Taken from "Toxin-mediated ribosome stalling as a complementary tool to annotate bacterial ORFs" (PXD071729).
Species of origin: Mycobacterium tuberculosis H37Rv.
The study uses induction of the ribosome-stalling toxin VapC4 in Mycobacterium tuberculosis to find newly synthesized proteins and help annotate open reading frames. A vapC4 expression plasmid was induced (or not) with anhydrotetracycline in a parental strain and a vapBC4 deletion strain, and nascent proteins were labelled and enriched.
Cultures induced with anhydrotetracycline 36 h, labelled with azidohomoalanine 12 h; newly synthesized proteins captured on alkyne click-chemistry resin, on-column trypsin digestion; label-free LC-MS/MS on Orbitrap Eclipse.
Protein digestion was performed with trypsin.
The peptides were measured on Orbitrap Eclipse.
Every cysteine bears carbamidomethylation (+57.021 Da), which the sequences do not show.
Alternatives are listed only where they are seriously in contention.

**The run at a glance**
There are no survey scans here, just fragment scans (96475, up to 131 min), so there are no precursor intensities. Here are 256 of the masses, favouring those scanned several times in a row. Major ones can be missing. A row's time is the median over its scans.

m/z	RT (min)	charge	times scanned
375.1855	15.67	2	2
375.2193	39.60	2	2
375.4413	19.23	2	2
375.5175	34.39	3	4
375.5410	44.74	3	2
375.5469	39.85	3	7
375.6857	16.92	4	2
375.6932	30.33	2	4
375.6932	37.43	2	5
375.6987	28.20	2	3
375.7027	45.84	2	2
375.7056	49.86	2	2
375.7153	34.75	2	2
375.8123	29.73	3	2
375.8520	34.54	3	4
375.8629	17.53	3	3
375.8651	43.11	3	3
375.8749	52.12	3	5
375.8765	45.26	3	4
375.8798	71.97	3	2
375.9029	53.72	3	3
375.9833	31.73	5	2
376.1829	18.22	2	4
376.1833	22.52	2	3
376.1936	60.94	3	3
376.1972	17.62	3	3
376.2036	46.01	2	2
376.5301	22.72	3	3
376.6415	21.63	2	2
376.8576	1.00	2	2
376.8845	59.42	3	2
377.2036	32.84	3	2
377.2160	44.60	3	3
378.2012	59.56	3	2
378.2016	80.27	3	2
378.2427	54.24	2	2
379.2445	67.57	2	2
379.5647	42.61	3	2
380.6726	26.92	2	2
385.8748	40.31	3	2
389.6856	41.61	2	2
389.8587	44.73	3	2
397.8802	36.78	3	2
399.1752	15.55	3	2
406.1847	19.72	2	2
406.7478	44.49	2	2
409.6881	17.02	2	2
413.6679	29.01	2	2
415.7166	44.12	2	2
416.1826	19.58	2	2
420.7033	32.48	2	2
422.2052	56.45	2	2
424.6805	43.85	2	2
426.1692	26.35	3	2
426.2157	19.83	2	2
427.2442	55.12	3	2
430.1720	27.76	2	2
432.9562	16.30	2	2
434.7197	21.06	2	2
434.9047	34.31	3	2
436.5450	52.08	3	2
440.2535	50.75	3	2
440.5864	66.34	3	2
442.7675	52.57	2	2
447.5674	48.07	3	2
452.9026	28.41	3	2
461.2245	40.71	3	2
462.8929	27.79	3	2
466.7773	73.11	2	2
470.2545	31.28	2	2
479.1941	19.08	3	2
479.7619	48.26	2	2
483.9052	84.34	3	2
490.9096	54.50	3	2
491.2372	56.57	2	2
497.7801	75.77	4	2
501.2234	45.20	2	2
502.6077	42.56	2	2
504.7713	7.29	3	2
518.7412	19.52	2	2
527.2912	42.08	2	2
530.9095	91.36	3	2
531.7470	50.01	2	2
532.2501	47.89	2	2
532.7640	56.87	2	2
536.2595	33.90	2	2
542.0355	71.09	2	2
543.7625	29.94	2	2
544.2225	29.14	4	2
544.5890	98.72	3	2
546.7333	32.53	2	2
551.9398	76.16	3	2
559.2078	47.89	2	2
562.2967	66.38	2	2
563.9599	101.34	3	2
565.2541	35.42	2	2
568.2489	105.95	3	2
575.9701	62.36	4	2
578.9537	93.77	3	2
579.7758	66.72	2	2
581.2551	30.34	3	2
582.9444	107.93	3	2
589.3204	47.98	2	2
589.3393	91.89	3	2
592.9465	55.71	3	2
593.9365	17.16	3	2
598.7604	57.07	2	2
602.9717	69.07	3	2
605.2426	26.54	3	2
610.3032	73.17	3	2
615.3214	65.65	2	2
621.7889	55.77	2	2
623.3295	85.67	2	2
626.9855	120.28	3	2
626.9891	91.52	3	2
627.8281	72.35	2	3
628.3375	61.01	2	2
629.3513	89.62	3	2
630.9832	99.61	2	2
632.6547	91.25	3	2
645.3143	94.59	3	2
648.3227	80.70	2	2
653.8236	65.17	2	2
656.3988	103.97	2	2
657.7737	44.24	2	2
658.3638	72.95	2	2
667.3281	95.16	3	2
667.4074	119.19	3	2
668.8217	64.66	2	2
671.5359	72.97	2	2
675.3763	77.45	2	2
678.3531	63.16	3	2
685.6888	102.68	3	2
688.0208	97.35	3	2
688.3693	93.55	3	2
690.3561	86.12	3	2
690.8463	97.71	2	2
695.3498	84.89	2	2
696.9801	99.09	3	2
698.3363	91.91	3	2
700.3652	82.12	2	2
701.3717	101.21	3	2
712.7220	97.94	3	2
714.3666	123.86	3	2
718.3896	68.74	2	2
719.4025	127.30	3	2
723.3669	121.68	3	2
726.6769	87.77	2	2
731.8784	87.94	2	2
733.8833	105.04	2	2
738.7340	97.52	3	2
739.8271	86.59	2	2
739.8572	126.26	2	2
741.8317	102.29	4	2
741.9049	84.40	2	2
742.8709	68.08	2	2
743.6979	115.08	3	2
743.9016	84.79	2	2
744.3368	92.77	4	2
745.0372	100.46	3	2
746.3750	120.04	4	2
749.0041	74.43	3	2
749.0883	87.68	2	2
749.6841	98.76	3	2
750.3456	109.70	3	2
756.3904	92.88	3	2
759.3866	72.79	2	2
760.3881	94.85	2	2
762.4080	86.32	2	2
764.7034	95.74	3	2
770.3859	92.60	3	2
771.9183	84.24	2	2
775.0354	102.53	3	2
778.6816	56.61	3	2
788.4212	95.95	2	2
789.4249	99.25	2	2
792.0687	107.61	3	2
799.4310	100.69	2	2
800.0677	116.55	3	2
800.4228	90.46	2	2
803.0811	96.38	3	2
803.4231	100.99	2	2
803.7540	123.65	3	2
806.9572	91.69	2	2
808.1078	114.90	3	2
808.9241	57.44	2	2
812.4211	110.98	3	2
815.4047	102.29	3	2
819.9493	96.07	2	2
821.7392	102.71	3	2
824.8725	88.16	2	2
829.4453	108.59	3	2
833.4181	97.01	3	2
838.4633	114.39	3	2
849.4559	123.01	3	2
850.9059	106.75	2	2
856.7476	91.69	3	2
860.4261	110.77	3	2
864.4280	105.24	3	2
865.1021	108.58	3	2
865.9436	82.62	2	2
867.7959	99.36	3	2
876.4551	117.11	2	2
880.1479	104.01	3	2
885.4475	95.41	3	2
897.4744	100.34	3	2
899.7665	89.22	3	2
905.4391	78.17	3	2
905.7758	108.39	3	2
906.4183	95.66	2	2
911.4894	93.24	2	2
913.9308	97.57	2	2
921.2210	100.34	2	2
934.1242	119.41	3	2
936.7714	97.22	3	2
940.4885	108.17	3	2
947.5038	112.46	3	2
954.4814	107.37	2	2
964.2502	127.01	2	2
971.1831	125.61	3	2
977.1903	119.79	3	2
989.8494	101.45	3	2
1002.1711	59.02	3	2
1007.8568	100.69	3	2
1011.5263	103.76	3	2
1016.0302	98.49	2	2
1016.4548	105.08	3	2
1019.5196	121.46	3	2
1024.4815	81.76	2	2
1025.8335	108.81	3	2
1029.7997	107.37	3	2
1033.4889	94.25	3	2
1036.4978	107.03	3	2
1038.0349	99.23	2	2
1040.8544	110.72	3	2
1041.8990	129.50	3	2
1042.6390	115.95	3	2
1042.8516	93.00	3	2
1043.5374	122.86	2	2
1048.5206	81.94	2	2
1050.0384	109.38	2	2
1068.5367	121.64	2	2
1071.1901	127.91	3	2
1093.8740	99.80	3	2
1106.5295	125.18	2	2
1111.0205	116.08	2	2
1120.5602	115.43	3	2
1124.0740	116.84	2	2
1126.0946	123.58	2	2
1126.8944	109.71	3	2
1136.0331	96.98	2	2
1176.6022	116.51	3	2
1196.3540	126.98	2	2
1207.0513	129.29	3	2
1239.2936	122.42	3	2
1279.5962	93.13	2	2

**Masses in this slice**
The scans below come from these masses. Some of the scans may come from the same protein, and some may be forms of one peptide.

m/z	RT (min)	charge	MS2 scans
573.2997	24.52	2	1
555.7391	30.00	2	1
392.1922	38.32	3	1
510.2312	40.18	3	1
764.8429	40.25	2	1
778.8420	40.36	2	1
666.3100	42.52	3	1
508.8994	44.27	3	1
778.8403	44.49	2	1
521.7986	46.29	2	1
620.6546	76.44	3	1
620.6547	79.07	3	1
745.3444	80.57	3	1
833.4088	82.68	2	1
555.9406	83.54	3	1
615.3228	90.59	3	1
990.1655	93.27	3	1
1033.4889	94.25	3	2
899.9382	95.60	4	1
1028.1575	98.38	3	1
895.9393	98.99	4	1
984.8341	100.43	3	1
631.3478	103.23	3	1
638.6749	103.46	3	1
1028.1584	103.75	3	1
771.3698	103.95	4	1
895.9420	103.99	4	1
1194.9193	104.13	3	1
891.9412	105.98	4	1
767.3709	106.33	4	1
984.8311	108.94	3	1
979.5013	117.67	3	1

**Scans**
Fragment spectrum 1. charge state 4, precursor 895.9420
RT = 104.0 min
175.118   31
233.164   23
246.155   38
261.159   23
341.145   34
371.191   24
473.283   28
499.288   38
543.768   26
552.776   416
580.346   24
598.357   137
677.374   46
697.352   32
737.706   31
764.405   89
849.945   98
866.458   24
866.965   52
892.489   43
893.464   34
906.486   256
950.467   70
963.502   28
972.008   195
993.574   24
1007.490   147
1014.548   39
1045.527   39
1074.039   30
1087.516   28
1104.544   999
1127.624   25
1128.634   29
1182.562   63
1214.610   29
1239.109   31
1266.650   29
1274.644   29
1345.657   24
Ions assigned: y(1) +R = 175.118, y(2) +A = 246.155, y(4) +NI = 473.283, y(6) +GF = 677.374, y(7) +S = 764.405, y(9) +GE = 950.467, y(10) +G = 1007.490, y(11) +P = 1104.544, y(11)++ = 552.776, y(13) +GL = 1274.644, b(4) = 371.191, b(5) +K = 499.288, b(6) +V = 598.357, b(10) = 993.574, b(16)++ = 849.945, b(17)++ +L = 906.486, b(18)++ +M = 972.008, b(19)++ +M(+15.99) = 1045.527, b(19)+++ = 697.352, b(20)++ +G = 1074.039, b(22)++ +CG = 1182.562, b(23)++ +L = 1239.109, y(11)-NH3 = 1087.516, y(11)-H2O++ = 543.768, b(6)-H2O = 580.346, b(18)-NH3++ = 963.502, int PGGE = 341.145
Best hit: AALDKVPALNPHQIDDLMM(+15.99)GCGLPGGESGFNIAR (prob. 0.95)

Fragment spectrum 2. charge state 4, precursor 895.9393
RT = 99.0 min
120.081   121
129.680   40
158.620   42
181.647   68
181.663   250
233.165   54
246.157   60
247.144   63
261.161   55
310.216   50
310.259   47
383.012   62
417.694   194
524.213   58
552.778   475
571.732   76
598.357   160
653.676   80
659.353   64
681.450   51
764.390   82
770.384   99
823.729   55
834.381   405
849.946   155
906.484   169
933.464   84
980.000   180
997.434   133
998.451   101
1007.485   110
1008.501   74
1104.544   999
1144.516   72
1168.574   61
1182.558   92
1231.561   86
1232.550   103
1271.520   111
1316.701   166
The same precursor as scan 1, but 5 min earlier. A modification may sit on another residue here, which would move the fragments between the two sites. Recurring here: scan 1's b(16)++, b(17)++, b(22)++, y(2), y(7), y(10), y(11) and y(11)++.
Ions assigned: y(2) +AR = 246.157, y(7) = 764.390, y(10) +GGE = 1007.485, y(11) +P = 1104.544, y(11)++ = 552.778, b(6) = 598.357, b(16)++ = 849.946, b(17)++ +L = 906.484, b(18)++ +M(+15.99) = 980.000, b(18)+++ = 653.676, b(22)++ = 1182.558, imm F = 120.081
Best hit: AALDKVPALNPHQIDDLM(+15.99)MGCGLPGGESGFNIAR (prob. 0.80) or AALDKVPALNPHQIDDLMM(+15.99)GCGLPGGESGFNIAR (prob. 0.05)

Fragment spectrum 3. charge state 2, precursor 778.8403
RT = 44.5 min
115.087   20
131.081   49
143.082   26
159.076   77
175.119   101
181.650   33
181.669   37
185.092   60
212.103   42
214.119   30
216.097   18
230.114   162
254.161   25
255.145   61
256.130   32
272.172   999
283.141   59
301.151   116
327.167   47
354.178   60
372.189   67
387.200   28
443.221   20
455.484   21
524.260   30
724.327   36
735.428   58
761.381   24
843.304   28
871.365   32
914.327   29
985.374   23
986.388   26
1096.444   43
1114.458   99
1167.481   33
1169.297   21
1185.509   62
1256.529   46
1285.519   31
Ions assigned: y(1) +R = 175.119, y(2) +P = 272.172, y(3) +D = 387.200, y(4) +H = 524.260, y(6) +EW(+31.99) = 871.365, y(7) +D = 986.388, y(9) +GA = 1114.458, y(10) +A = 1185.509, y(11) +A = 1256.529, b(2) +SA = 159.076, b(3) +A = 230.114, b(4) +A = 301.151, b(5) +A = 372.189, b(6) +A = 443.221, b(13) = 1285.519, y(2)-H2O = 254.161, y(2)-NH3 = 255.145, y(5)-H2O = 724.327, y(9)-H2O = 1096.444, y(10)-H2O = 1167.481, b(3)-H2O = 212.103, b(4)-H2O = 283.141, b(5)-H2O = 354.178, a(2) = 131.081, int AA-CO = 115.087, int AA = 143.082, int AAA = 214.119
Best hit: SAAAAAGADEW(+31.99)HDPR (prob. 0.90)

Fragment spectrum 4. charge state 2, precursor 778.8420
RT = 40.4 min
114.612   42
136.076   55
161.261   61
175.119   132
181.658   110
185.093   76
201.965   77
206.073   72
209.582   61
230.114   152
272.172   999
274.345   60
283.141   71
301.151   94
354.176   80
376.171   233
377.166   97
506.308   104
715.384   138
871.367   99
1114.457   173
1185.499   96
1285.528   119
The same precursor as scan 3, but 4 min earlier. The peaks in common include scan 3's b(3), b(4), y(1), y(2), y(6), y(9) and y(10).
Ions assigned: y(1) +R = 175.119, y(2) +P = 272.172, y(6) = 871.367, y(9) +GAD = 1114.457, y(10) +A = 1185.499, b(3) +SAA = 230.114, b(4) +A = 301.151, b(4)-H2O = 283.141, b(5)-H2O = 354.176
Best hit: SAAAAAGADEW(+31.99)HDPR (prob. 0.85) or another sequence or form (prob. 0.15)

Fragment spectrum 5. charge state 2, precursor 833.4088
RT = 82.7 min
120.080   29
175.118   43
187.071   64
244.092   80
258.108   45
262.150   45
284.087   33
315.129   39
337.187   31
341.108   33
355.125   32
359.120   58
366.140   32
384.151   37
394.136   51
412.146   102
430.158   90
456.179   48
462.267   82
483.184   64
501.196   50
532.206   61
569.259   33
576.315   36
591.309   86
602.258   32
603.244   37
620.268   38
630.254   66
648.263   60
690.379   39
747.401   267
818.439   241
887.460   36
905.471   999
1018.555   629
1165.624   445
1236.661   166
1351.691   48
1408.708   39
Ions assigned: y(1) +R = 175.118, y(2) +S = 262.150, y(4) +TV = 462.267, y(5) +E = 591.309, y(6) +V = 690.379, y(7) +G = 747.401, y(8) +A = 818.439, y(9) +S = 905.471, y(10) +I = 1018.555, y(11) +F = 1165.624, y(12) +A = 1236.661, y(13) +D = 1351.691, y(14) +G = 1408.708, b(3) +AGE = 258.108, b(4) +G = 315.129, b(5) +D = 430.158, b(6) +A = 501.196, b(7) +F = 648.263, y(9)-H2O = 887.460, b(5)-H2O = 412.146, b(6)-H2O = 483.184, b(7)-H2O = 630.254, a(7) = 620.268, int GE = 187.071, int GEG = 244.092, int GEGD = 359.120, imm F = 120.080
Best hit: AGEGDAFISAGVETVSR (prob. 0.99)

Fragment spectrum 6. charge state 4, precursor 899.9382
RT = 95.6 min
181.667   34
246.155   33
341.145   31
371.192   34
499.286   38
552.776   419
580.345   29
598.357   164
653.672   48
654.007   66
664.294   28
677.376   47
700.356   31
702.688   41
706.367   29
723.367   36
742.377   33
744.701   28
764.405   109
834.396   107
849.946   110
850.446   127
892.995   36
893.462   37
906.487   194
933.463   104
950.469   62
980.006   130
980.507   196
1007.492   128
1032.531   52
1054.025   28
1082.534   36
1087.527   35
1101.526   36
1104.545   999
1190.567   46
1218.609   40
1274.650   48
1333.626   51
Compared with scan 1, the neutral mass is about 15.98 Da heavier. The peaks in common include scan 1's y(2), y(6), y(7), y(9), y(10), y(11), y(11)++ and y(13). Shifted by that mass, divided by the ion's charge: scan 1's b(18)++ to 980.006, b(19)+++ to 702.688, b(22)++ to 1190.567.
Ions assigned: y(2) +AR = 246.155, y(6) = 677.376, y(7) +S = 764.405, y(9) +GE = 950.469, y(10) +G = 1007.492, y(11) +P = 1104.545, y(11)++ = 552.776, y(13) +GL = 1274.650, b(4) = 371.192, b(5) +K = 499.286, b(6) +V = 598.357, b(16)++ = 849.946, b(17)++ +L = 906.487, b(18)++ +M(+15.99) = 980.006, b(18)+++ = 653.672, b(19)+++ +M(+15.99) = 702.688, b(22)++ +GCG = 1190.567, y(11)-NH3 = 1087.527, b(6)-H2O = 580.345, int PGGE = 341.145, b(18)+++ 13C = 654.007, b(16)++ 13C = 850.446, b(18)++ 13C = 980.507
Best hit: AALDKVPALNPHQIDDLM(+15.99)M(+15.99)GCGLPGGESGFNIAR (prob. 0.90)

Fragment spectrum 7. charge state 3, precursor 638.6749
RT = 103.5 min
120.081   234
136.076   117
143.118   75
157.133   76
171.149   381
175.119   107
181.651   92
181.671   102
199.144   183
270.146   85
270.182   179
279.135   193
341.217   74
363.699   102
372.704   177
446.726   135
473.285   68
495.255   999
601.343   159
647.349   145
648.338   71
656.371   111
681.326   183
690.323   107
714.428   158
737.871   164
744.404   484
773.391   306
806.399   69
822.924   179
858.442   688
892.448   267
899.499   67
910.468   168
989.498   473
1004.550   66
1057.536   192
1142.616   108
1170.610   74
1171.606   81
Ions assigned: y(1) +R = 175.119, y(6) = 647.349, y(7) +P = 744.404, y(7)++ = 372.704, y(9) +FL = 1004.550, y(12)++ +GYD(+21.98) = 681.326, y(13)++ +L = 737.871, y(14)++ +A = 773.391, y(15)++ +V = 822.924, y(16)++ +A = 858.442, b(2) +VV = 199.144, b(3) +A = 270.182, b(9) = 910.468, b(10) +F = 1057.536, b(11) +L = 1170.610, y(7)-H2O++ = 363.699, b(9)-H2O = 892.448, a(2) = 171.149, int VAVA = 341.217, imm F = 120.081, imm Y = 136.076, b(11) 13C = 1171.606
Best hit: VVAVALGYDFLPGTTVNR with a sodium ion in place of a proton (+21.982 Da) (unlocalised) (prob. 0.90)

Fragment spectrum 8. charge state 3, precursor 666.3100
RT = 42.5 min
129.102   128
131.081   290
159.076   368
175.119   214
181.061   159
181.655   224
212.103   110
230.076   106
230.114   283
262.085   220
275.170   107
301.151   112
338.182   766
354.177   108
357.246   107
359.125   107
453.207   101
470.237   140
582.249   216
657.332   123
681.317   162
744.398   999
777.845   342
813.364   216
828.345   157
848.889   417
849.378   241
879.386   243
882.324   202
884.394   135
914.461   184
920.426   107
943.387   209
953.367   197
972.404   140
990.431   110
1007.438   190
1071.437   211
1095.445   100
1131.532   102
Relative to scan 3, the neutral mass is about 440.24 Da heavier. Shared peaks include scan 3's b(2), b(3) and b(4).
Ions assigned: y(2) +QK = 275.170, y(6) = 744.398, y(13)++ = 777.845, y(14)++ +A = 813.364, y(15)++ +A = 848.889, y(16)++ +A = 884.394, b(2) +SA = 159.076, b(3) +A = 230.114, b(4) +A = 301.151, y(1)-H2O = 129.102, b(3)-H2O = 212.103, b(5)-H2O = 354.177, a(2) = 131.081, int DPRT = 470.237
Best hit: SAAAAAGADEWHDPRTDQK (prob. 0.90)
Likely interfering peptide: NM(+15.99)QDM(+15.99)VEDYR [z=2] - y(1) = 175.119, b(2) = 262.085, y(2) = 338.182, y(3) = 453.207, y(4) = 582.249, y(5) = 681.317, y(8) = 1071.437

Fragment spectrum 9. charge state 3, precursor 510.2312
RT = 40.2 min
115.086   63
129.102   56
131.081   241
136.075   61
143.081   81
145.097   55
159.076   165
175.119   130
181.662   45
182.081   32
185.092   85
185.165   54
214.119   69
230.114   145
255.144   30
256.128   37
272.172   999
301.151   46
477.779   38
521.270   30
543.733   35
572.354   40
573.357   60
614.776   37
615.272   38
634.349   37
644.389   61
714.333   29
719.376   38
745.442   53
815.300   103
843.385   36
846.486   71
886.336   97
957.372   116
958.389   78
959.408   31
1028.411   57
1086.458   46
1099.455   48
Relative to scan 3, this peptide measures about 27.99 Da lighter. Recurring here: that scan's b(2), b(3), b(4), y(1) and y(2). Moved by the same mass: scan 3's y(9) to 1086.458.
Ions assigned: y(1) +R = 175.119, y(2) +P = 272.172, y(5) +W(+3.99)HD = 714.333, y(9) = 1086.458, y(9)++ = 543.733, y(11)++ +AA = 614.776, b(2) +SA = 159.076, b(3) +A = 230.114, b(4) +A = 301.151, y(2)-NH3 = 255.144, a(2) = 131.081, int AA-CO = 115.086, int AA = 143.081, int AAA = 214.119
Best hit: SAAAAAGADEW(+3.99)HDPR (prob. 0.85) or another sequence or form (prob. 0.15)

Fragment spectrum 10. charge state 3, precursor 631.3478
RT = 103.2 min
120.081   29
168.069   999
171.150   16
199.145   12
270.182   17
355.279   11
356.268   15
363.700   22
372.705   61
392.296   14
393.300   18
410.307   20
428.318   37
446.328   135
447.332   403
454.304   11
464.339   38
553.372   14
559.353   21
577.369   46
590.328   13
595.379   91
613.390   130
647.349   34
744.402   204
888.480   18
Relative to scan 7, the neutral mass is about 21.98 Da lighter. Recurring here: that scan's b(2), b(3), y(6), y(7) and y(7)++. Shifted by that mass: scan 7's b(9) to 888.480.
Ions assigned: y(5) = 590.328, y(6) +G = 647.349, y(7) +P = 744.402, y(7)++ = 372.705, b(2) +VV = 199.145, b(3) +A = 270.182, b(6) +VAL = 553.372, b(9) +GYD = 888.480, y(7)-H2O++ = 363.700, a(2) = 171.150, imm F = 120.081
Best hit: VVAVALGYDFLPGTTVNR (prob. 0.90)

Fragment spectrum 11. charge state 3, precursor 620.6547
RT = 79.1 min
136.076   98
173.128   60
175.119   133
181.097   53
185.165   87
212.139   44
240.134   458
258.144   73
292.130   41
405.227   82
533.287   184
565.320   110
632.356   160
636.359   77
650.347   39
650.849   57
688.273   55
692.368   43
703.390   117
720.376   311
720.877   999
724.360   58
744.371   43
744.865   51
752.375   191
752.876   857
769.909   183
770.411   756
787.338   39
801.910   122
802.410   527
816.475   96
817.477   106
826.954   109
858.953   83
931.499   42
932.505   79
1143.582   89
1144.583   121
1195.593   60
Ions assigned: y(1) +R = 175.119, y(3) +MV = 405.227, y(4) +Q = 533.287, y(5) +V = 632.356, y(6) +A = 703.390, y(7) +L = 816.475, y(8) +D = 931.499, y(10) +PD = 1143.582, y(11)++ +R = 650.347, y(13)++ +GM(+15.99) = 752.375, y(14)++ +V = 801.910, b(3) +GSL = 258.144, y(13)-CH4SO++ = 720.376, y(14)-CH4SO++ = 769.909, b(3)-H2O = 240.134, y(11)++ 13C = 650.849, y(10) 13C = 1144.583
Best hit: GSLVGM(+15.99)RPDDLAVQMVR (prob. 0.99)

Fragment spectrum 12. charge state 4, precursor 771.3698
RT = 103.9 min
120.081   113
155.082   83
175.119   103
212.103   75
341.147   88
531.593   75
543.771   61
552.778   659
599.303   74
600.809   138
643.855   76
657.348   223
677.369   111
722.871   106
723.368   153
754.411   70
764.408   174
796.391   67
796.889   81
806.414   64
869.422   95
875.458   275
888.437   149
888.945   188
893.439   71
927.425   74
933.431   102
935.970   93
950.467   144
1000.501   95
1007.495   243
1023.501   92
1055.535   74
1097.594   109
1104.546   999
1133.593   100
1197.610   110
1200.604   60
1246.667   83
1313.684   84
Relative to scan 1, the neutral mass is about 498.29 Da lighter. The peaks in common include that scan's y(1), y(6), y(7), y(9), y(10), y(11) and y(11)++. Moved by the same mass, divided by the ion's charge: scan 1's b(16)++ to 600.809 (b(11)++ here), b(17)++ to 657.348 (b(12)++ here), b(18)++ to 722.871 (b(13)++ here), b(19)++ to 796.391 (b(14)++ here), b(22)++ to 933.431 (b(17)++ here).
Ions assigned: y(1) +R = 175.119, y(6) = 677.369, y(7) +S = 764.408, y(8) +E = 893.439, y(9) +G = 950.467, y(10) +G = 1007.495, y(11) +P = 1104.546, y(11)++ = 552.778, b(11) = 1200.604, b(11)++ = 600.809, b(12) +L = 1313.684, b(12)++ = 657.348, b(13)++ +M = 722.871, b(14)++ +M(+15.99) = 796.391, b(17)++ +GCG = 933.431, y(11)-H2O++ = 543.771, int PG = 155.082, int NP = 212.103, int PGGE = 341.147, imm F = 120.081, b(13)++ 13C = 723.368, b(14)++ 13C = 796.889
Best hit: VPALNPHQIDDLMM(+15.99)GCGLPGGESGFNIAR (prob. 0.80) or VPALNPHQIDDLM(+15.99)MGCGLPGGESGFNIAR (prob. 0.10)

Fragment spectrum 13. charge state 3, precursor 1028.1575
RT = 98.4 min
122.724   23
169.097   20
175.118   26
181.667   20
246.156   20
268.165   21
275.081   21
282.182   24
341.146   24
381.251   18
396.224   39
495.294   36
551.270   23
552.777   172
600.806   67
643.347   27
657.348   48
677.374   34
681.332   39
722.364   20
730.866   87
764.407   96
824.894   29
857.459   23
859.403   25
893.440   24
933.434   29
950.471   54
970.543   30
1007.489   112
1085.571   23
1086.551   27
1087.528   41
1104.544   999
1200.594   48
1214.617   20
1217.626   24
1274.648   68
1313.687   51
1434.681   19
Relative to scan 1, the neutral mass is about 498.29 Da lighter. The peaks in common include scan 1's y(2), y(6), y(7), y(9), y(10), y(11), y(11)++ and y(13). Moved by the same mass, divided by the ion's charge: scan 1's b(10) to 495.294 (b(5) here), b(16)++ to 600.806 (b(11)++ here), b(17)++ to 657.348 (b(12)++ here), b(20)++ to 824.894 (b(15)++ here), b(22)++ to 933.434 (b(17)++ here).
Ions assigned: y(1) +R = 175.118, y(2) +A = 246.156, y(6) = 677.374, y(7) +S = 764.407, y(8) +E = 893.440, y(9) +G = 950.471, y(10) +G = 1007.489, y(11) +P = 1104.544, y(11)++ = 552.777, y(12) +L = 1217.626, y(13) +G = 1274.648, y(14) +C = 1434.681, b(3) +VPA = 268.165, b(4) +L = 381.251, b(5) +N = 495.294, b(8) +PHQ = 857.459, b(9) +I = 970.543, b(10) +D = 1085.571, b(11) +D = 1200.594, b(11)++ = 600.806, b(12) +L = 1313.687, b(12)++ = 657.348, b(13)++ +M(+15.99) = 730.866, b(15)++ +MG = 824.894, b(17)++ +CG = 933.434, y(11)-NH3 = 1087.528, int PA = 169.097, int GCG = 275.081, int PAL = 282.182, int PGGE = 341.146, int PALN = 396.224
Best hit: VPALNPHQIDDLM(+15.99)MGCGLPGGESGFNIAR (prob. 0.85) or VPALNPHQIDDLMM(+15.99)GCGLPGGESGFNIAR (prob. 0.10)

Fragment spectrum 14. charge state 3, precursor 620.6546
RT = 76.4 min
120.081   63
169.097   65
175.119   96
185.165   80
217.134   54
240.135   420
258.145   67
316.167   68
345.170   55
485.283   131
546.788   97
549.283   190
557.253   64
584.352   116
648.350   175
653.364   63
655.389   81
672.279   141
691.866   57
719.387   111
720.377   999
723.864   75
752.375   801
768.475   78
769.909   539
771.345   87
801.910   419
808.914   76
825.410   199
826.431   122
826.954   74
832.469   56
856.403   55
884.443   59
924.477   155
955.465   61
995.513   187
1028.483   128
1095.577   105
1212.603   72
The same precursor as scan 11, but 3 min earlier. A modification may sit on another residue here, which would move the fragments between the two sites. The peaks in common include scan 11's b(3), y(1), y(13)++ and y(14)++.
Ions assigned: y(1) +R = 175.119, y(4) +QM(+15.99)V = 549.283, y(5) +V = 648.350, y(6) +A = 719.387, y(7) +L = 832.469, y(12)++ = 723.864, y(13)++ +G = 752.375, y(14)++ +V = 801.910, b(3) +GSL = 258.145, b(10) = 1028.483, b(12) +LA = 1212.603, b(14)++ +VQ = 720.377, y(4)-CH4SO = 485.283, y(5)-CH4SO = 584.352, y(5)-NH3++ = 316.167, y(6)-CH4SO = 655.389, y(7)-CH4SO = 768.475, y(10)-CH4SO = 1095.577, y(12)-CH4SO++ = 691.866, y(14)-CH4SO++ = 769.909, b(3)-H2O = 240.135, int GMR = 345.170
Best hit: GSLVGMRPDDLAVQM(+15.99)VR (prob. 0.99)

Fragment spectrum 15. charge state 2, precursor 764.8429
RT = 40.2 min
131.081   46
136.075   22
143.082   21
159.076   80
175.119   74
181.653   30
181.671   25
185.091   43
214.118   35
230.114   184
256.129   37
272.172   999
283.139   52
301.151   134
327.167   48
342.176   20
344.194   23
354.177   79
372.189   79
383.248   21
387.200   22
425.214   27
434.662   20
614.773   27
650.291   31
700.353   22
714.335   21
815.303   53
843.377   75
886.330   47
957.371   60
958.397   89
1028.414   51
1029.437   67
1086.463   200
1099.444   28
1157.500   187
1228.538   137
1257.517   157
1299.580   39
The same neutral mass as scan 9, in a different charge state and at about the same time. Shared peaks include that scan's b(2), b(3), b(4), y(1), y(2), y(5), y(9) and y(11)++.
Ions assigned: y(1) +R = 175.119, y(2) +P = 272.172, y(3) +D = 387.200, y(5) +W(+3.99)H = 714.335, y(6) +E = 843.377, y(7) +D = 958.397, y(8) +A = 1029.437, y(9) +G = 1086.463, y(10) +A = 1157.500, y(11) +A = 1228.538, y(11)++ = 614.773, y(12) +A = 1299.580, y(12)++ = 650.291, b(2) +SA = 159.076, b(3) +A = 230.114, b(4) +A = 301.151, b(5) +A = 372.189, b(13) = 1257.517, b(4)-H2O = 283.139, b(5)-H2O = 354.177, b(6)-H2O = 425.214, a(2) = 131.081, a(5) = 344.194, int AA = 143.082, int AAA = 214.118
Best hit: SAAAAAGADEW(+3.99)HDPR (prob. 0.90)

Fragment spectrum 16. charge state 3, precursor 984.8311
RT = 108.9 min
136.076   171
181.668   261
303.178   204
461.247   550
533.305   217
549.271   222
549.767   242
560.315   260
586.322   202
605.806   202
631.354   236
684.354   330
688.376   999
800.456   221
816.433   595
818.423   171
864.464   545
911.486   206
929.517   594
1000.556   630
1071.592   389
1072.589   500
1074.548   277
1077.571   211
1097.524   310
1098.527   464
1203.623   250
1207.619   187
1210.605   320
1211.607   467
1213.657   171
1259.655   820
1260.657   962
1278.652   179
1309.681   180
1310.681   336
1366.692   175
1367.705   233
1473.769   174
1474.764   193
Ions assigned: y(5) = 533.305, y(8) +AIM(+15.99) = 864.464, y(10) +NV = 1077.571, b(5) = 586.322, b(8) +PDI = 911.486, b(9) +Y = 1074.548, b(22)++ = 1210.605, y(12)-CH4SO = 1213.657, y(12)-H2O = 1259.655, imm Y = 136.076, y(12)-H2O 13C = 1260.657
Best hit: TDQKLPDIYIAMGQTAENVAIM(+15.99)TGISR (prob. 0.60) or another sequence or form (prob. 0.40)
Likely interfering peptide: TADVRPGDDVAIVGLGGVGMAALQGAVSAGAR [z=3] - y(3) = 303.178, y(5) = 461.247, y(6) = 560.315, y(7) = 631.354, y(8) = 688.376, y(9) = 816.433, y(10) = 929.517, y(11) = 1000.556, y(12) = 1071.592, b(11) = 1097.524, b(13) = 1309.681, b(14) = 1366.692

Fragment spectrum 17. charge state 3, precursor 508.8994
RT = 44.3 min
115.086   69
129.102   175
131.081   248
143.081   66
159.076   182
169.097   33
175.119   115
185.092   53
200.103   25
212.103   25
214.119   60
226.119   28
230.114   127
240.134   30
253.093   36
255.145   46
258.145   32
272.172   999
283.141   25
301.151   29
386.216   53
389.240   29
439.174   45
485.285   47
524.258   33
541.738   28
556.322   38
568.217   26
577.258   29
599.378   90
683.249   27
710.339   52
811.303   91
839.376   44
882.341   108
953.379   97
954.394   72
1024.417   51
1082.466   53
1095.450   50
Compared with scan 15, this peptide measures about 3.99 Da lighter. The peaks in common include scan 15's b(2), b(3), b(4), y(1) and y(2). Shifted by that mass: that scan's y(5) to 710.339, y(6) to 839.376, y(9) to 1082.466.
Ions assigned: y(1) +R = 175.119, y(2) +P = 272.172, y(4) +HD = 524.258, y(5) +W = 710.339, y(6) +E = 839.376, y(9) +GAD = 1082.466, y(9)++ = 541.738, y(10)++ +A = 577.258, b(2) +SA = 159.076, b(3) +A = 230.114, b(4) +A = 301.151, y(2)-NH3 = 255.145, b(3)-H2O = 212.103, b(4)-H2O = 283.141, a(2) = 131.081, int AA-CO = 115.086, int AA = 143.081, int AAG = 200.103, int AAA = 214.119, int HD = 253.093, int WHD = 439.174, int DEWH = 568.217
Best hit: SAAAAAGADEWHDPR (prob. 0.99)

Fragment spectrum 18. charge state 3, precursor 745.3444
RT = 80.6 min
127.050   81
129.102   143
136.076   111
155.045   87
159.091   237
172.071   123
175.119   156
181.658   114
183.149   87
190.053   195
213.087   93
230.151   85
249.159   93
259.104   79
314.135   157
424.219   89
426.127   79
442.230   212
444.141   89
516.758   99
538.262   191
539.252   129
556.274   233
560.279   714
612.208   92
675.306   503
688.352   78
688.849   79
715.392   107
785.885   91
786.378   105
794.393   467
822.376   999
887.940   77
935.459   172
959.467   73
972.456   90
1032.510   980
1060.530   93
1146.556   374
Ions assigned: y(1) +R = 175.119, y(5) = 560.279, y(6) +D = 675.306, y(7) +F = 822.376, y(8) +L = 935.459, y(9) +P = 1032.510, y(9)++ = 516.758, y(10) +N = 1146.556, y(12)++ +TK = 688.352, y(14)++ +PD = 794.393, b(2) +GN = 172.071, b(3) +S = 259.104, y(14)-NH3++ = 785.885, b(2)-NH3 = 155.045, b(5)-NH3 = 444.141, int PD = 213.087, int TK = 230.151, int PDT = 314.135, int PDTK = 442.230, int PDTKN = 556.274, imm W = 159.091, y(12)++ 13C = 688.849
Best hit: GNSDSWPDTKNPLFDGAQER (prob. 0.99)

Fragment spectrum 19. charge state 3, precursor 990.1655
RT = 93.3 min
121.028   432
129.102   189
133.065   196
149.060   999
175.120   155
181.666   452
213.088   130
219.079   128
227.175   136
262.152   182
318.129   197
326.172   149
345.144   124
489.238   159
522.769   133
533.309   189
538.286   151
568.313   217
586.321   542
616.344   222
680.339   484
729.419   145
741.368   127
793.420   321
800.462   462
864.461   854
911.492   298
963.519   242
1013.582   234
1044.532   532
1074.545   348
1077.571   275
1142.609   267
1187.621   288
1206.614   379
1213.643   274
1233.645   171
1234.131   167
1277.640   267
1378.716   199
Ions assigned: y(1) +R = 175.120, y(2) +S = 262.152, y(5) +TGI = 533.309, y(6) +M(+15.99) = 680.339, y(7) +I = 793.420, y(8) +A = 864.461, y(9) +V = 963.519, y(10) +N = 1077.571, y(11) +E = 1206.614, y(12) +A = 1277.640, y(13) +T = 1378.716, b(3) +TDQ = 345.144, b(5) +KL = 586.321, b(8) +PDI = 911.492, b(9) +Y = 1074.545, b(10) +I = 1187.621, y(6)-CH4SO = 616.344, y(8)-CH4SO = 800.462, y(11)-CH4SO = 1142.609, b(5)-H2O = 568.313, int PD = 213.088, int AM(+15.99) = 219.079, int LPD = 326.172, int PDIY = 489.238
Best hit: TDQKLPDIYIAM(+15.99)GQTAENVAIM(+15.99)TGISR (prob. 0.99)

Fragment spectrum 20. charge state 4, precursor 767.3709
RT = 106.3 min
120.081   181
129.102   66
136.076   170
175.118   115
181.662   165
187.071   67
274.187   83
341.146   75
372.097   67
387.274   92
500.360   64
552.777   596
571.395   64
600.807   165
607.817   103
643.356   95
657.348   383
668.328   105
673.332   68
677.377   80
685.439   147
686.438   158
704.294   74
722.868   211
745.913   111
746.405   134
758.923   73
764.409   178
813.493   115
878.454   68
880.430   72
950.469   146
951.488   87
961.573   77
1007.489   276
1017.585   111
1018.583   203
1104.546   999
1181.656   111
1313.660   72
Relative to scan 13, the neutral mass is about 16.00 Da lighter. The peaks in common include that scan's b(12)++, y(1), y(6), y(7), y(9), y(10), y(11) and y(11)++. Shifted by that mass, divided by the ion's charge: that scan's b(13)++ to 722.868.
Ions assigned: y(1) +R = 175.118, y(6) = 677.377, y(7) +S = 764.409, y(9) +GE = 950.469, y(10) +G = 1007.489, y(11) +P = 1104.546, y(11)++ = 552.777, b(11)++ = 600.807, b(12)++ +L = 657.348, b(13)++ +M = 722.868, y(7)-H2O = 746.405, int GE = 187.071, int PGGE = 341.146, imm F = 120.081
Best hit: VPALNPHQIDDLMMGCGLPGGESGFNIAR (prob. 0.90)

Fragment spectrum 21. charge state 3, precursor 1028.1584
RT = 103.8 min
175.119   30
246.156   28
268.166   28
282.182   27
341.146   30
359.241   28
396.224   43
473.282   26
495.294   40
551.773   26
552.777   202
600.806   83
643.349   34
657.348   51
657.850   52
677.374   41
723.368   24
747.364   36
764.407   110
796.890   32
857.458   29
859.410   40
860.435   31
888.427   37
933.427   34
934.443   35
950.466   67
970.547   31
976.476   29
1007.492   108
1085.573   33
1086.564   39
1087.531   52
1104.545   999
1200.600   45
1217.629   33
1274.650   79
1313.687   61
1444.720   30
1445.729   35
The same precursor as scan 13, but 5 min later. A modification may sit on another residue here, which would move the fragments between the two sites. Recurring here: that scan's y(6), y(7), y(9), y(10), y(11), y(11)++, y(12) and y(13).
Ions assigned: y(1) +R = 175.119, y(2) +A = 246.156, y(3) +I = 359.241, y(4) +N = 473.282, y(6) +GF = 677.374, y(7) +S = 764.407, y(9) +GE = 950.466, y(10) +G = 1007.492, y(11) +P = 1104.545, y(11)++ = 552.777, y(12) +L = 1217.629, y(13) +G = 1274.650, b(3) +VPA = 268.166, b(5) +LN = 495.294, b(8) +PHQ = 857.458, b(9) +I = 970.547, b(10) +D = 1085.573, b(11) +D = 1200.600, b(11)++ = 600.806, b(12) +L = 1313.687, b(12)++ = 657.348, b(13) +M = 1444.720, b(17)++ = 933.427, int PAL = 282.182, int PGGE = 341.146, int PALN = 396.224, b(12)++ 13C = 657.850, b(13) 13C = 1445.729
Best hit: VPALNPHQIDDLMM(+15.99)GCGLPGGESGFNIAR (prob. 0.90) or VPALNPHQIDDLM(+15.99)MGCGLPGGESGFNIAR (prob. 0.05)

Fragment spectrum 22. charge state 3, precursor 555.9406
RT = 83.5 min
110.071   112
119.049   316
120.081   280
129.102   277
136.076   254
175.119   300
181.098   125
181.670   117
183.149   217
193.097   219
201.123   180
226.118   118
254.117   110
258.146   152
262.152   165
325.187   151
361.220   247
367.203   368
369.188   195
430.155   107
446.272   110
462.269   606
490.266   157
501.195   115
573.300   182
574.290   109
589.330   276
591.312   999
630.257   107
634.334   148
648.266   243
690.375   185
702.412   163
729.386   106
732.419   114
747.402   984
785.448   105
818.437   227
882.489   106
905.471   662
Same neutral mass as scan 5, in a different charge state. Shared peaks include that scan's y(1), y(2), y(4), y(5), y(6), y(7), y(8) and y(9).
Ions assigned: y(1) +R = 175.119, y(2) +S = 262.152, y(3) +V = 361.220, y(4) +T = 462.269, y(5) +E = 591.312, y(6) +V = 690.375, y(7) +G = 747.402, y(8) +A = 818.437, y(9) +S = 905.471, b(5) = 430.155, b(6) +A = 501.195, b(7) +F = 648.266, y(5)-H2O = 573.300, y(5)-NH3 = 574.290, y(7)-H2O = 729.386, b(7)-H2O = 630.257, int IS = 201.123, imm F = 120.081
Best hit: AGEGDAFISAGVETVSR (prob. 0.99)

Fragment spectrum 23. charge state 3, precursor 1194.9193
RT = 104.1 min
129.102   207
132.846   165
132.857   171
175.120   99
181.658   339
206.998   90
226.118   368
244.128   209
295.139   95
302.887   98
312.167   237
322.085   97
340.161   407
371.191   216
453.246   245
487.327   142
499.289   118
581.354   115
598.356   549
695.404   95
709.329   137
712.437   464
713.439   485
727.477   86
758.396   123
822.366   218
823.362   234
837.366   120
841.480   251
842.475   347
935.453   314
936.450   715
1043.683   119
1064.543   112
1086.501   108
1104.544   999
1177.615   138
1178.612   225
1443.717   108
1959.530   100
Ions assigned: y(1) +R = 175.120, y(11) = 1104.544, b(4) = 371.191, b(5) +K = 499.289, b(6) +V = 598.356, b(7) +P = 695.404, y(14)-NH3++ = 709.329
Best hit: AALDKVPALNPHQIDDLM(+15.99)MGCGLPGGESGFNIAR isolated at M+2 (prob. 0.30) or AALDKVPALNPHQIDDLMM(+15.99)GCGLPGGESGFNIAR isolated at M+2 (prob. 0.30) or another sequence or form (prob. 0.40)

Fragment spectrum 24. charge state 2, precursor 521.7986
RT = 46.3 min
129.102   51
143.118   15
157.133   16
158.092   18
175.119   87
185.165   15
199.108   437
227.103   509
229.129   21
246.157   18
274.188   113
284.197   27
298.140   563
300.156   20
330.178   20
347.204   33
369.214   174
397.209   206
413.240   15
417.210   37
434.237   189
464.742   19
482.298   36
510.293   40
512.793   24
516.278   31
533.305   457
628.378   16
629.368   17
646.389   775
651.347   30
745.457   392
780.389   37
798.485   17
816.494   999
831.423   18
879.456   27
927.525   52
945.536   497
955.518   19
Ions assigned: y(1) +R = 175.119, y(2) +A = 246.157, y(3) +T = 347.204, y(4) +S = 434.237, y(5) +V = 533.305, y(6) +I = 646.389, y(7) +V = 745.457, y(8) +A = 816.494, y(9) +E = 945.536, b(2) +PE = 227.103, b(3) +A = 298.140, b(4) +V = 397.209, b(5) +I = 510.293, y(1)-NH3 = 158.092, y(2)-NH3 = 229.129, y(3)-NH3 = 330.178, y(4)-NH3 = 417.210, y(5)-NH3 = 516.278, y(6)-H2O = 628.378, y(6)-NH3 = 629.368, y(8)-H2O = 798.485, y(9)-H2O = 927.525, a(2) = 199.108, a(4) = 369.214, a(5) = 482.298, precursor-H2O++ = 512.793, int AVI = 284.197, int EAV = 300.156, int EAVI = 413.240
Best hit: PEAVIVSTAR (prob. 0.99)

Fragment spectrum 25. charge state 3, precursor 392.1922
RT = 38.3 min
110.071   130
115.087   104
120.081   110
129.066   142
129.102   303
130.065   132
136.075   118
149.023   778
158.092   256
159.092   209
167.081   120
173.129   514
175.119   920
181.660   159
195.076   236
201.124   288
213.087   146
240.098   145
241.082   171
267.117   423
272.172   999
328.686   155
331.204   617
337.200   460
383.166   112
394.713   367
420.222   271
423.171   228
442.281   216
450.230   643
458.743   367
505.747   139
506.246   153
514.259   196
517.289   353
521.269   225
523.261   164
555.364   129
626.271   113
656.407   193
Ions assigned: y(1) +R = 175.119, y(3) +GV = 331.204, y(4) +W = 517.289, y(5)++ +R = 337.200, y(6)++ +D = 394.713, y(7)++ +Q = 458.743, y(8)++ +E = 523.261, y(1)-NH3 = 158.092, y(5)-NH3++ = 328.686, y(7)-NH3++ = 450.230, y(8)-H2O++ = 514.259, b(2)-H2O = 241.082, imm W = 159.092
Best hit: EEQDRWGVR (prob. 0.99)

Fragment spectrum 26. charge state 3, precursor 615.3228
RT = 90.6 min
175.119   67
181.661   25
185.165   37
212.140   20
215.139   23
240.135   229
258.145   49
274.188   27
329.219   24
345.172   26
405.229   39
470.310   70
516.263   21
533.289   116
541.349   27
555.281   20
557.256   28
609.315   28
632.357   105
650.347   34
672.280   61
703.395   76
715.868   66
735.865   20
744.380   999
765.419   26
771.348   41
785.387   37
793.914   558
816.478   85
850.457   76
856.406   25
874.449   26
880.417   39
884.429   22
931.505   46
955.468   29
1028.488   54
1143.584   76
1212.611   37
Relative to scan 14, this peptide measures about 16.00 Da lighter. Shared peaks include that scan's b(3), b(10), b(12) and y(1). Shifted by that mass, divided by the ion's charge: that scan's y(4) to 533.289, y(5) to 632.357, y(6) to 703.395, y(7) to 816.478, y(12)++ to 715.868.
Ions assigned: y(1) +R = 175.119, y(2) +V = 274.188, y(3) +M = 405.229, y(4) +Q = 533.289, y(5) +V = 632.357, y(6) +A = 703.395, y(7) +L = 816.478, y(8) +D = 931.505, y(10) +PD = 1143.584, y(11)++ +R = 650.347, y(12)++ +M = 715.868, y(13)++ +G = 744.380, y(14)++ +V = 793.914, y(15)++ +L = 850.457, b(3) +GSL = 258.145, b(10) = 1028.488, b(12) +LA = 1212.611, y(4)-NH3 = 516.263, y(13)-NH3++ = 735.865, b(3)-H2O = 240.135, precursor-H2O+++ = 609.315, int GMR = 345.172
Best hit: GSLVGMRPDDLAVQMVR (prob. 0.99)

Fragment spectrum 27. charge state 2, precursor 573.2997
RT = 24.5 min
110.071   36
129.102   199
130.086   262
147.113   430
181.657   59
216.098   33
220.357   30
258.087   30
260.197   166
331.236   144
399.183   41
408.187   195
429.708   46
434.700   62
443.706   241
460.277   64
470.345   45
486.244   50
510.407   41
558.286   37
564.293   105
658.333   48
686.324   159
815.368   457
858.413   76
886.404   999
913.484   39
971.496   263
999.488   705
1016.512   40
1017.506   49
Ions assigned: y(1) +K = 147.113, y(2) +I = 260.197, y(3) +A = 331.236, y(4) +E = 460.277, b(2) +SQ = 216.098, b(4) +NR = 486.244, b(6) +AE = 686.324, b(7) +E = 815.368, b(7)++ = 408.187, b(8) +A = 886.404, b(8)++ = 443.706, b(9) +I = 999.488, y(1)-H2O = 129.102, y(1)-NH3 = 130.086, y(8)-NH3 = 913.484, b(7)-H2O++ = 399.183, b(8)-H2O++ = 434.700, a(6) = 658.333, a(8) = 858.413, a(9) = 971.496, precursor-H2O++ = 564.293
Best hit: SQNRAEEAIK (prob. 0.99)

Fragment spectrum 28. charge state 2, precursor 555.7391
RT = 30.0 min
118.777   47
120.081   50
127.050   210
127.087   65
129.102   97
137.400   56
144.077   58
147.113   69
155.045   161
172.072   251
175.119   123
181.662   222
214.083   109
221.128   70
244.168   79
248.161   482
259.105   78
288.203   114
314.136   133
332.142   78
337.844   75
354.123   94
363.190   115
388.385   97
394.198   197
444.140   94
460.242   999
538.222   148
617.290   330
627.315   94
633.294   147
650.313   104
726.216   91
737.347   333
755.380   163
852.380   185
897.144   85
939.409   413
Ions assigned: y(1) +K = 147.113, y(2) +T = 248.161, y(3) +D = 363.190, y(4) +P = 460.242, y(5) +W(+3.99) = 650.313, y(6) +S = 737.347, y(7) +D = 852.380, y(8) +S = 939.409, b(2) +GN = 172.072, b(3) +S = 259.105, y(1)-H2O = 129.102, y(5)-NH3 = 633.294, b(2)-NH3 = 155.045, b(5)-NH3 = 444.140, a(2) = 144.077, int PDT = 314.136
Best hit: GNSDSW(+3.99)PDTK (prob. 0.90)

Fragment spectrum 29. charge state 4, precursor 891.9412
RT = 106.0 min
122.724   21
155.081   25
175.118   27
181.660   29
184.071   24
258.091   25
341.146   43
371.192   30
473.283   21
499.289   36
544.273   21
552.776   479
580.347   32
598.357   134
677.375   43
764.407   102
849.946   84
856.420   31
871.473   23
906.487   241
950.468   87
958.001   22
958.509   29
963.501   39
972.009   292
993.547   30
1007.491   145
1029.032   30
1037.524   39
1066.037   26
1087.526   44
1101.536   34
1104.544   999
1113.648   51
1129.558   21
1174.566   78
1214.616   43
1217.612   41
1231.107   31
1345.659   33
Relative to scan 1, this peptide measures about 16.00 Da lighter. Recurring here: scan 1's y(1), y(4), y(6), y(7), y(9), y(10), y(11) and y(11)++. Shifted by that mass, divided by the ion's charge: that scan's b(19)++ to 1037.524, b(20)++ to 1066.037, b(22)++ to 1174.566, b(23)++ to 1231.107.
Ions assigned: y(1) +R = 175.118, y(4) +NIA = 473.283, y(6) +GF = 677.375, y(7) +S = 764.407, y(9) +GE = 950.468, y(10) +G = 1007.491, y(11) +P = 1104.544, y(11)++ = 552.776, y(32)++++ = 856.420, b(4) = 371.192, b(5) +K = 499.289, b(6) +V = 598.357, b(16)++ = 849.946, b(17)++ +L = 906.487, b(18)++ +M = 972.009, b(19)++ +M = 1037.524, b(20)++ +G = 1066.037, b(22)++ +CG = 1174.566, b(23)++ +L = 1231.107, y(11)-NH3 = 1087.526, b(6)-H2O = 580.347, b(18)-NH3++ = 963.501, int PG = 155.081, int PGGE = 341.146
Best hit: AALDKVPALNPHQIDDLMMGCGLPGGESGFNIAR (prob. 0.90)

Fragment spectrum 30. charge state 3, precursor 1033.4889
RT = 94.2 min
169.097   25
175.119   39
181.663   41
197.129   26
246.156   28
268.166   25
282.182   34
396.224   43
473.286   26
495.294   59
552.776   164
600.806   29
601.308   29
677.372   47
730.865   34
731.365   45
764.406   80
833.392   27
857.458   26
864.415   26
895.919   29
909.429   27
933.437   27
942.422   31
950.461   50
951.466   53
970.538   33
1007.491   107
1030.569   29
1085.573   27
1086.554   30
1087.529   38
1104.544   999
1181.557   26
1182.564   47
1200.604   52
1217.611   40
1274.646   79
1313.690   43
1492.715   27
Compared with scan 21, this peptide measures about 15.99 Da heavier. Shared peaks include scan 21's y(4), y(6), y(7), y(9), y(10), y(11), y(11)++ and y(13).
Ions assigned: y(1) +R = 175.119, y(2) +A = 246.156, y(4) +NI = 473.286, y(6) +GF = 677.372, y(7) +S = 764.406, y(9) +GE = 950.461, y(10) +G = 1007.491, y(11) +P = 1104.544, y(11)++ = 552.776, y(13) +GL = 1274.646, b(2) +VP = 197.129, b(3) +A = 268.166, b(5) +LN = 495.294, b(8) +PHQ = 857.458, b(9) +I = 970.538, b(10) +D = 1085.573, b(11) +D = 1200.604, b(11)++ = 600.806, b(12) +L = 1313.690, b(13)++ +M(+15.99) = 730.865, y(9)-NH3 = 933.437, int PA = 169.097, int PAL = 282.182, int PALN = 396.224, b(11)++ 13C = 601.308, b(13)++ 13C = 731.365, y(9) 13C = 951.466
Best hit: VPALNPHQIDDLM(+15.99)M(+15.99)GCGLPGGESGFNIAR (prob. 0.99)

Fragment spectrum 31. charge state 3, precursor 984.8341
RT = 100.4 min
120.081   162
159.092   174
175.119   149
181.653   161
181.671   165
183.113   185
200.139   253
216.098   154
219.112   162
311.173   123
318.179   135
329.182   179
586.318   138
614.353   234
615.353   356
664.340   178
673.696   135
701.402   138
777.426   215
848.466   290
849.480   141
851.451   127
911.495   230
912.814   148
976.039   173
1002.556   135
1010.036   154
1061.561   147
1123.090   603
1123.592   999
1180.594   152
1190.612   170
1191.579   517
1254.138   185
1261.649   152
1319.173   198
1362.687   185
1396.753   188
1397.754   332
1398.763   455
Compared with scan 19, this peptide measures about 15.99 Da lighter. Recurring here: scan 19's b(5), b(8) and y(1). Moved by the same mass: that scan's y(6) to 664.340, y(7) to 777.426, y(8) to 848.466, y(10) to 1061.561, y(11) to 1190.612.
Ions assigned: y(1) +R = 175.119, y(6) = 664.340, y(7) +I = 777.426, y(8) +A = 848.466, y(10) +NV = 1061.561, y(11) +E = 1190.612, y(12) +A = 1261.649, y(13) +T = 1362.687, b(5) = 586.318, b(8) +PDI = 911.495
Best hit: TDQKLPDIYIAM(+15.99)GQTAENVAIMTGISR (prob. 0.90)

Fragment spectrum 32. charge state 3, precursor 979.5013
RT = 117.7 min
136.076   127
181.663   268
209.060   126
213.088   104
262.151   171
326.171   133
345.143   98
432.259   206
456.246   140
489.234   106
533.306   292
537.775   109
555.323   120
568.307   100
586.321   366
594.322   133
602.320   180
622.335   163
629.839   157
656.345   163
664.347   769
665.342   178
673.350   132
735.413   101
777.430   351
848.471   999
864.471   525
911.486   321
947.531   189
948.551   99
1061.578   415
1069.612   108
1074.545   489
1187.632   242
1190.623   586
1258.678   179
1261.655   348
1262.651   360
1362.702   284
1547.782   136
Relative to scan 31, the neutral mass is about 16.00 Da lighter. The peaks in common include scan 31's b(8), y(6), y(7), y(8), y(10), y(11), y(12) and y(13).
Ions assigned: y(2) +SR = 262.151, y(4) +GI = 432.259, y(5) +T = 533.306, y(6) +M = 664.347, y(7) +I = 777.430, y(8) +A = 848.471, y(9) +V = 947.531, y(10) +N = 1061.578, y(11) +E = 1190.623, y(12) +A = 1261.655, y(13) +T = 1362.702, y(15) +GQ = 1547.782, b(3) +TDQ = 345.143, b(5) +KL = 586.321, b(8) +PDI = 911.486, b(8)++ = 456.246, b(9) +Y = 1074.545, b(9)++ = 537.775, b(10) +I = 1187.632, b(10)++ = 594.322, b(11) +A = 1258.678, b(11)++ = 629.839, y(12)-H2O++ = 622.335, y(13)-NH3++ = 673.350, b(5)-H2O = 568.307, int PD = 213.088, int LPD = 326.171, int PDIY = 489.234, int PDIYI = 602.320, imm Y = 136.076, y(12) 13C = 1262.651
Best hit: TDQKLPDIYIAMGQTAENVAIMTGISR (prob. 0.99)

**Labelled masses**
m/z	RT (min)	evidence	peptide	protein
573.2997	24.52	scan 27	SQNRAEEAIK	fadA3
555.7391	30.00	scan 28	GNSDSW(+3.99)PDTK	fadA3
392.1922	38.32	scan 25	EEQDRWGVR	fadA3
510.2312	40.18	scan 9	SAAAAAGADEW(+3.99)HDPR	fadA3
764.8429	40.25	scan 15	SAAAAAGADEW(+3.99)HDPR	fadA3
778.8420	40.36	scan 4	SAAAAAGADEW(+31.99)HDPR	fadA3
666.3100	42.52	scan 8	SAAAAAGADEWHDPRTDQK	fadA3
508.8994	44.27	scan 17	SAAAAAGADEWHDPR	fadA3
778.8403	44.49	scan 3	SAAAAAGADEW(+31.99)HDPR	fadA3
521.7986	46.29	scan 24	PEAVIVSTAR	fadA3
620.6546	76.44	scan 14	GSLVGMRPDDLAVQM(+15.99)VR	fadA3
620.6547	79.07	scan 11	GSLVGM(+15.99)RPDDLAVQMVR	fadA3
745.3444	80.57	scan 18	GNSDSWPDTKNPLFDGAQER	fadA3
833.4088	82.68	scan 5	AGEGDAFISAGVETVSR	fadA3
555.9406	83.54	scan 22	AGEGDAFISAGVETVSR	fadA3
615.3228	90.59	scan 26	GSLVGMRPDDLAVQMVR	fadA3
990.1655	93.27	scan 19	TDQKLPDIYIAM(+15.99)GQTAENVAIM(+15.99)TGISR	fadA3
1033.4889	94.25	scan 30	VPALNPHQIDDLM(+15.99)M(+15.99)GCGLPGGESGFNIAR	fadA3
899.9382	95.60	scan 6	AALDKVPALNPHQIDDLM(+15.99)M(+15.99)GCGLPGGESGFNIAR	fadA3
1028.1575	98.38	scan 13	VPALNPHQIDDLM(+15.99)MGCGLPGGESGFNIAR (site uncertain)	fadA3
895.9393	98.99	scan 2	AALDKVPALNPHQIDDLM(+15.99)MGCGLPGGESGFNIAR (site uncertain)	fadA3
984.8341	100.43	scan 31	TDQKLPDIYIAM(+15.99)GQTAENVAIMTGISR	fadA3
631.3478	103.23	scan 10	VVAVALGYDFLPGTTVNR	fadA3
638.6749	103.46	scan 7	VVAVALGYDFLPGTTVNR and a sodium ion in place of a proton (+21.982 Da), position not fixed by the fragments	fadA3
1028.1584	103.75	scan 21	VPALNPHQIDDLMM(+15.99)GCGLPGGESGFNIAR (site uncertain)	fadA3
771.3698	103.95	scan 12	VPALNPHQIDDLMM(+15.99)GCGLPGGESGFNIAR (site uncertain)	fadA3
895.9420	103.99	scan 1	AALDKVPALNPHQIDDLMM(+15.99)GCGLPGGESGFNIAR	fadA3
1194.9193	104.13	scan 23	AALDKVPALNPHQIDDLM(+15.99)MGCGLPGGESGFNIAR isolated at M+2 (only a guess)	fadA3, if the peptide is right
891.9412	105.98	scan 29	AALDKVPALNPHQIDDLMMGCGLPGGESGFNIAR	fadA3
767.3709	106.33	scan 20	VPALNPHQIDDLMMGCGLPGGESGFNIAR	fadA3
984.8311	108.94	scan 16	TDQKLPDIYIAMGQTAENVAIM(+15.99)TGISR (uncertain)	fadA3, if the peptide is right
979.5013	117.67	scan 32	TDQKLPDIYIAMGQTAENVAIMTGISR	fadA3

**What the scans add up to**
- Scans 1, 2, 3, 4, 5, 6, 7, 8, 9, 10, 11, 12, 13, 14, 15, 17, 18, 19, 20, 21, 22, 24, 25, 26, 27, 28, 29, 30, 31 and 32: 13 peptides of Probable beta-ketoacyl CoA thiolase FadA3 (fadA3, O53422). These scans cover residues 2-11, 20-88, 106-122 and 126-206 of its 405 residues. Scans 16 and 23 may belong here too.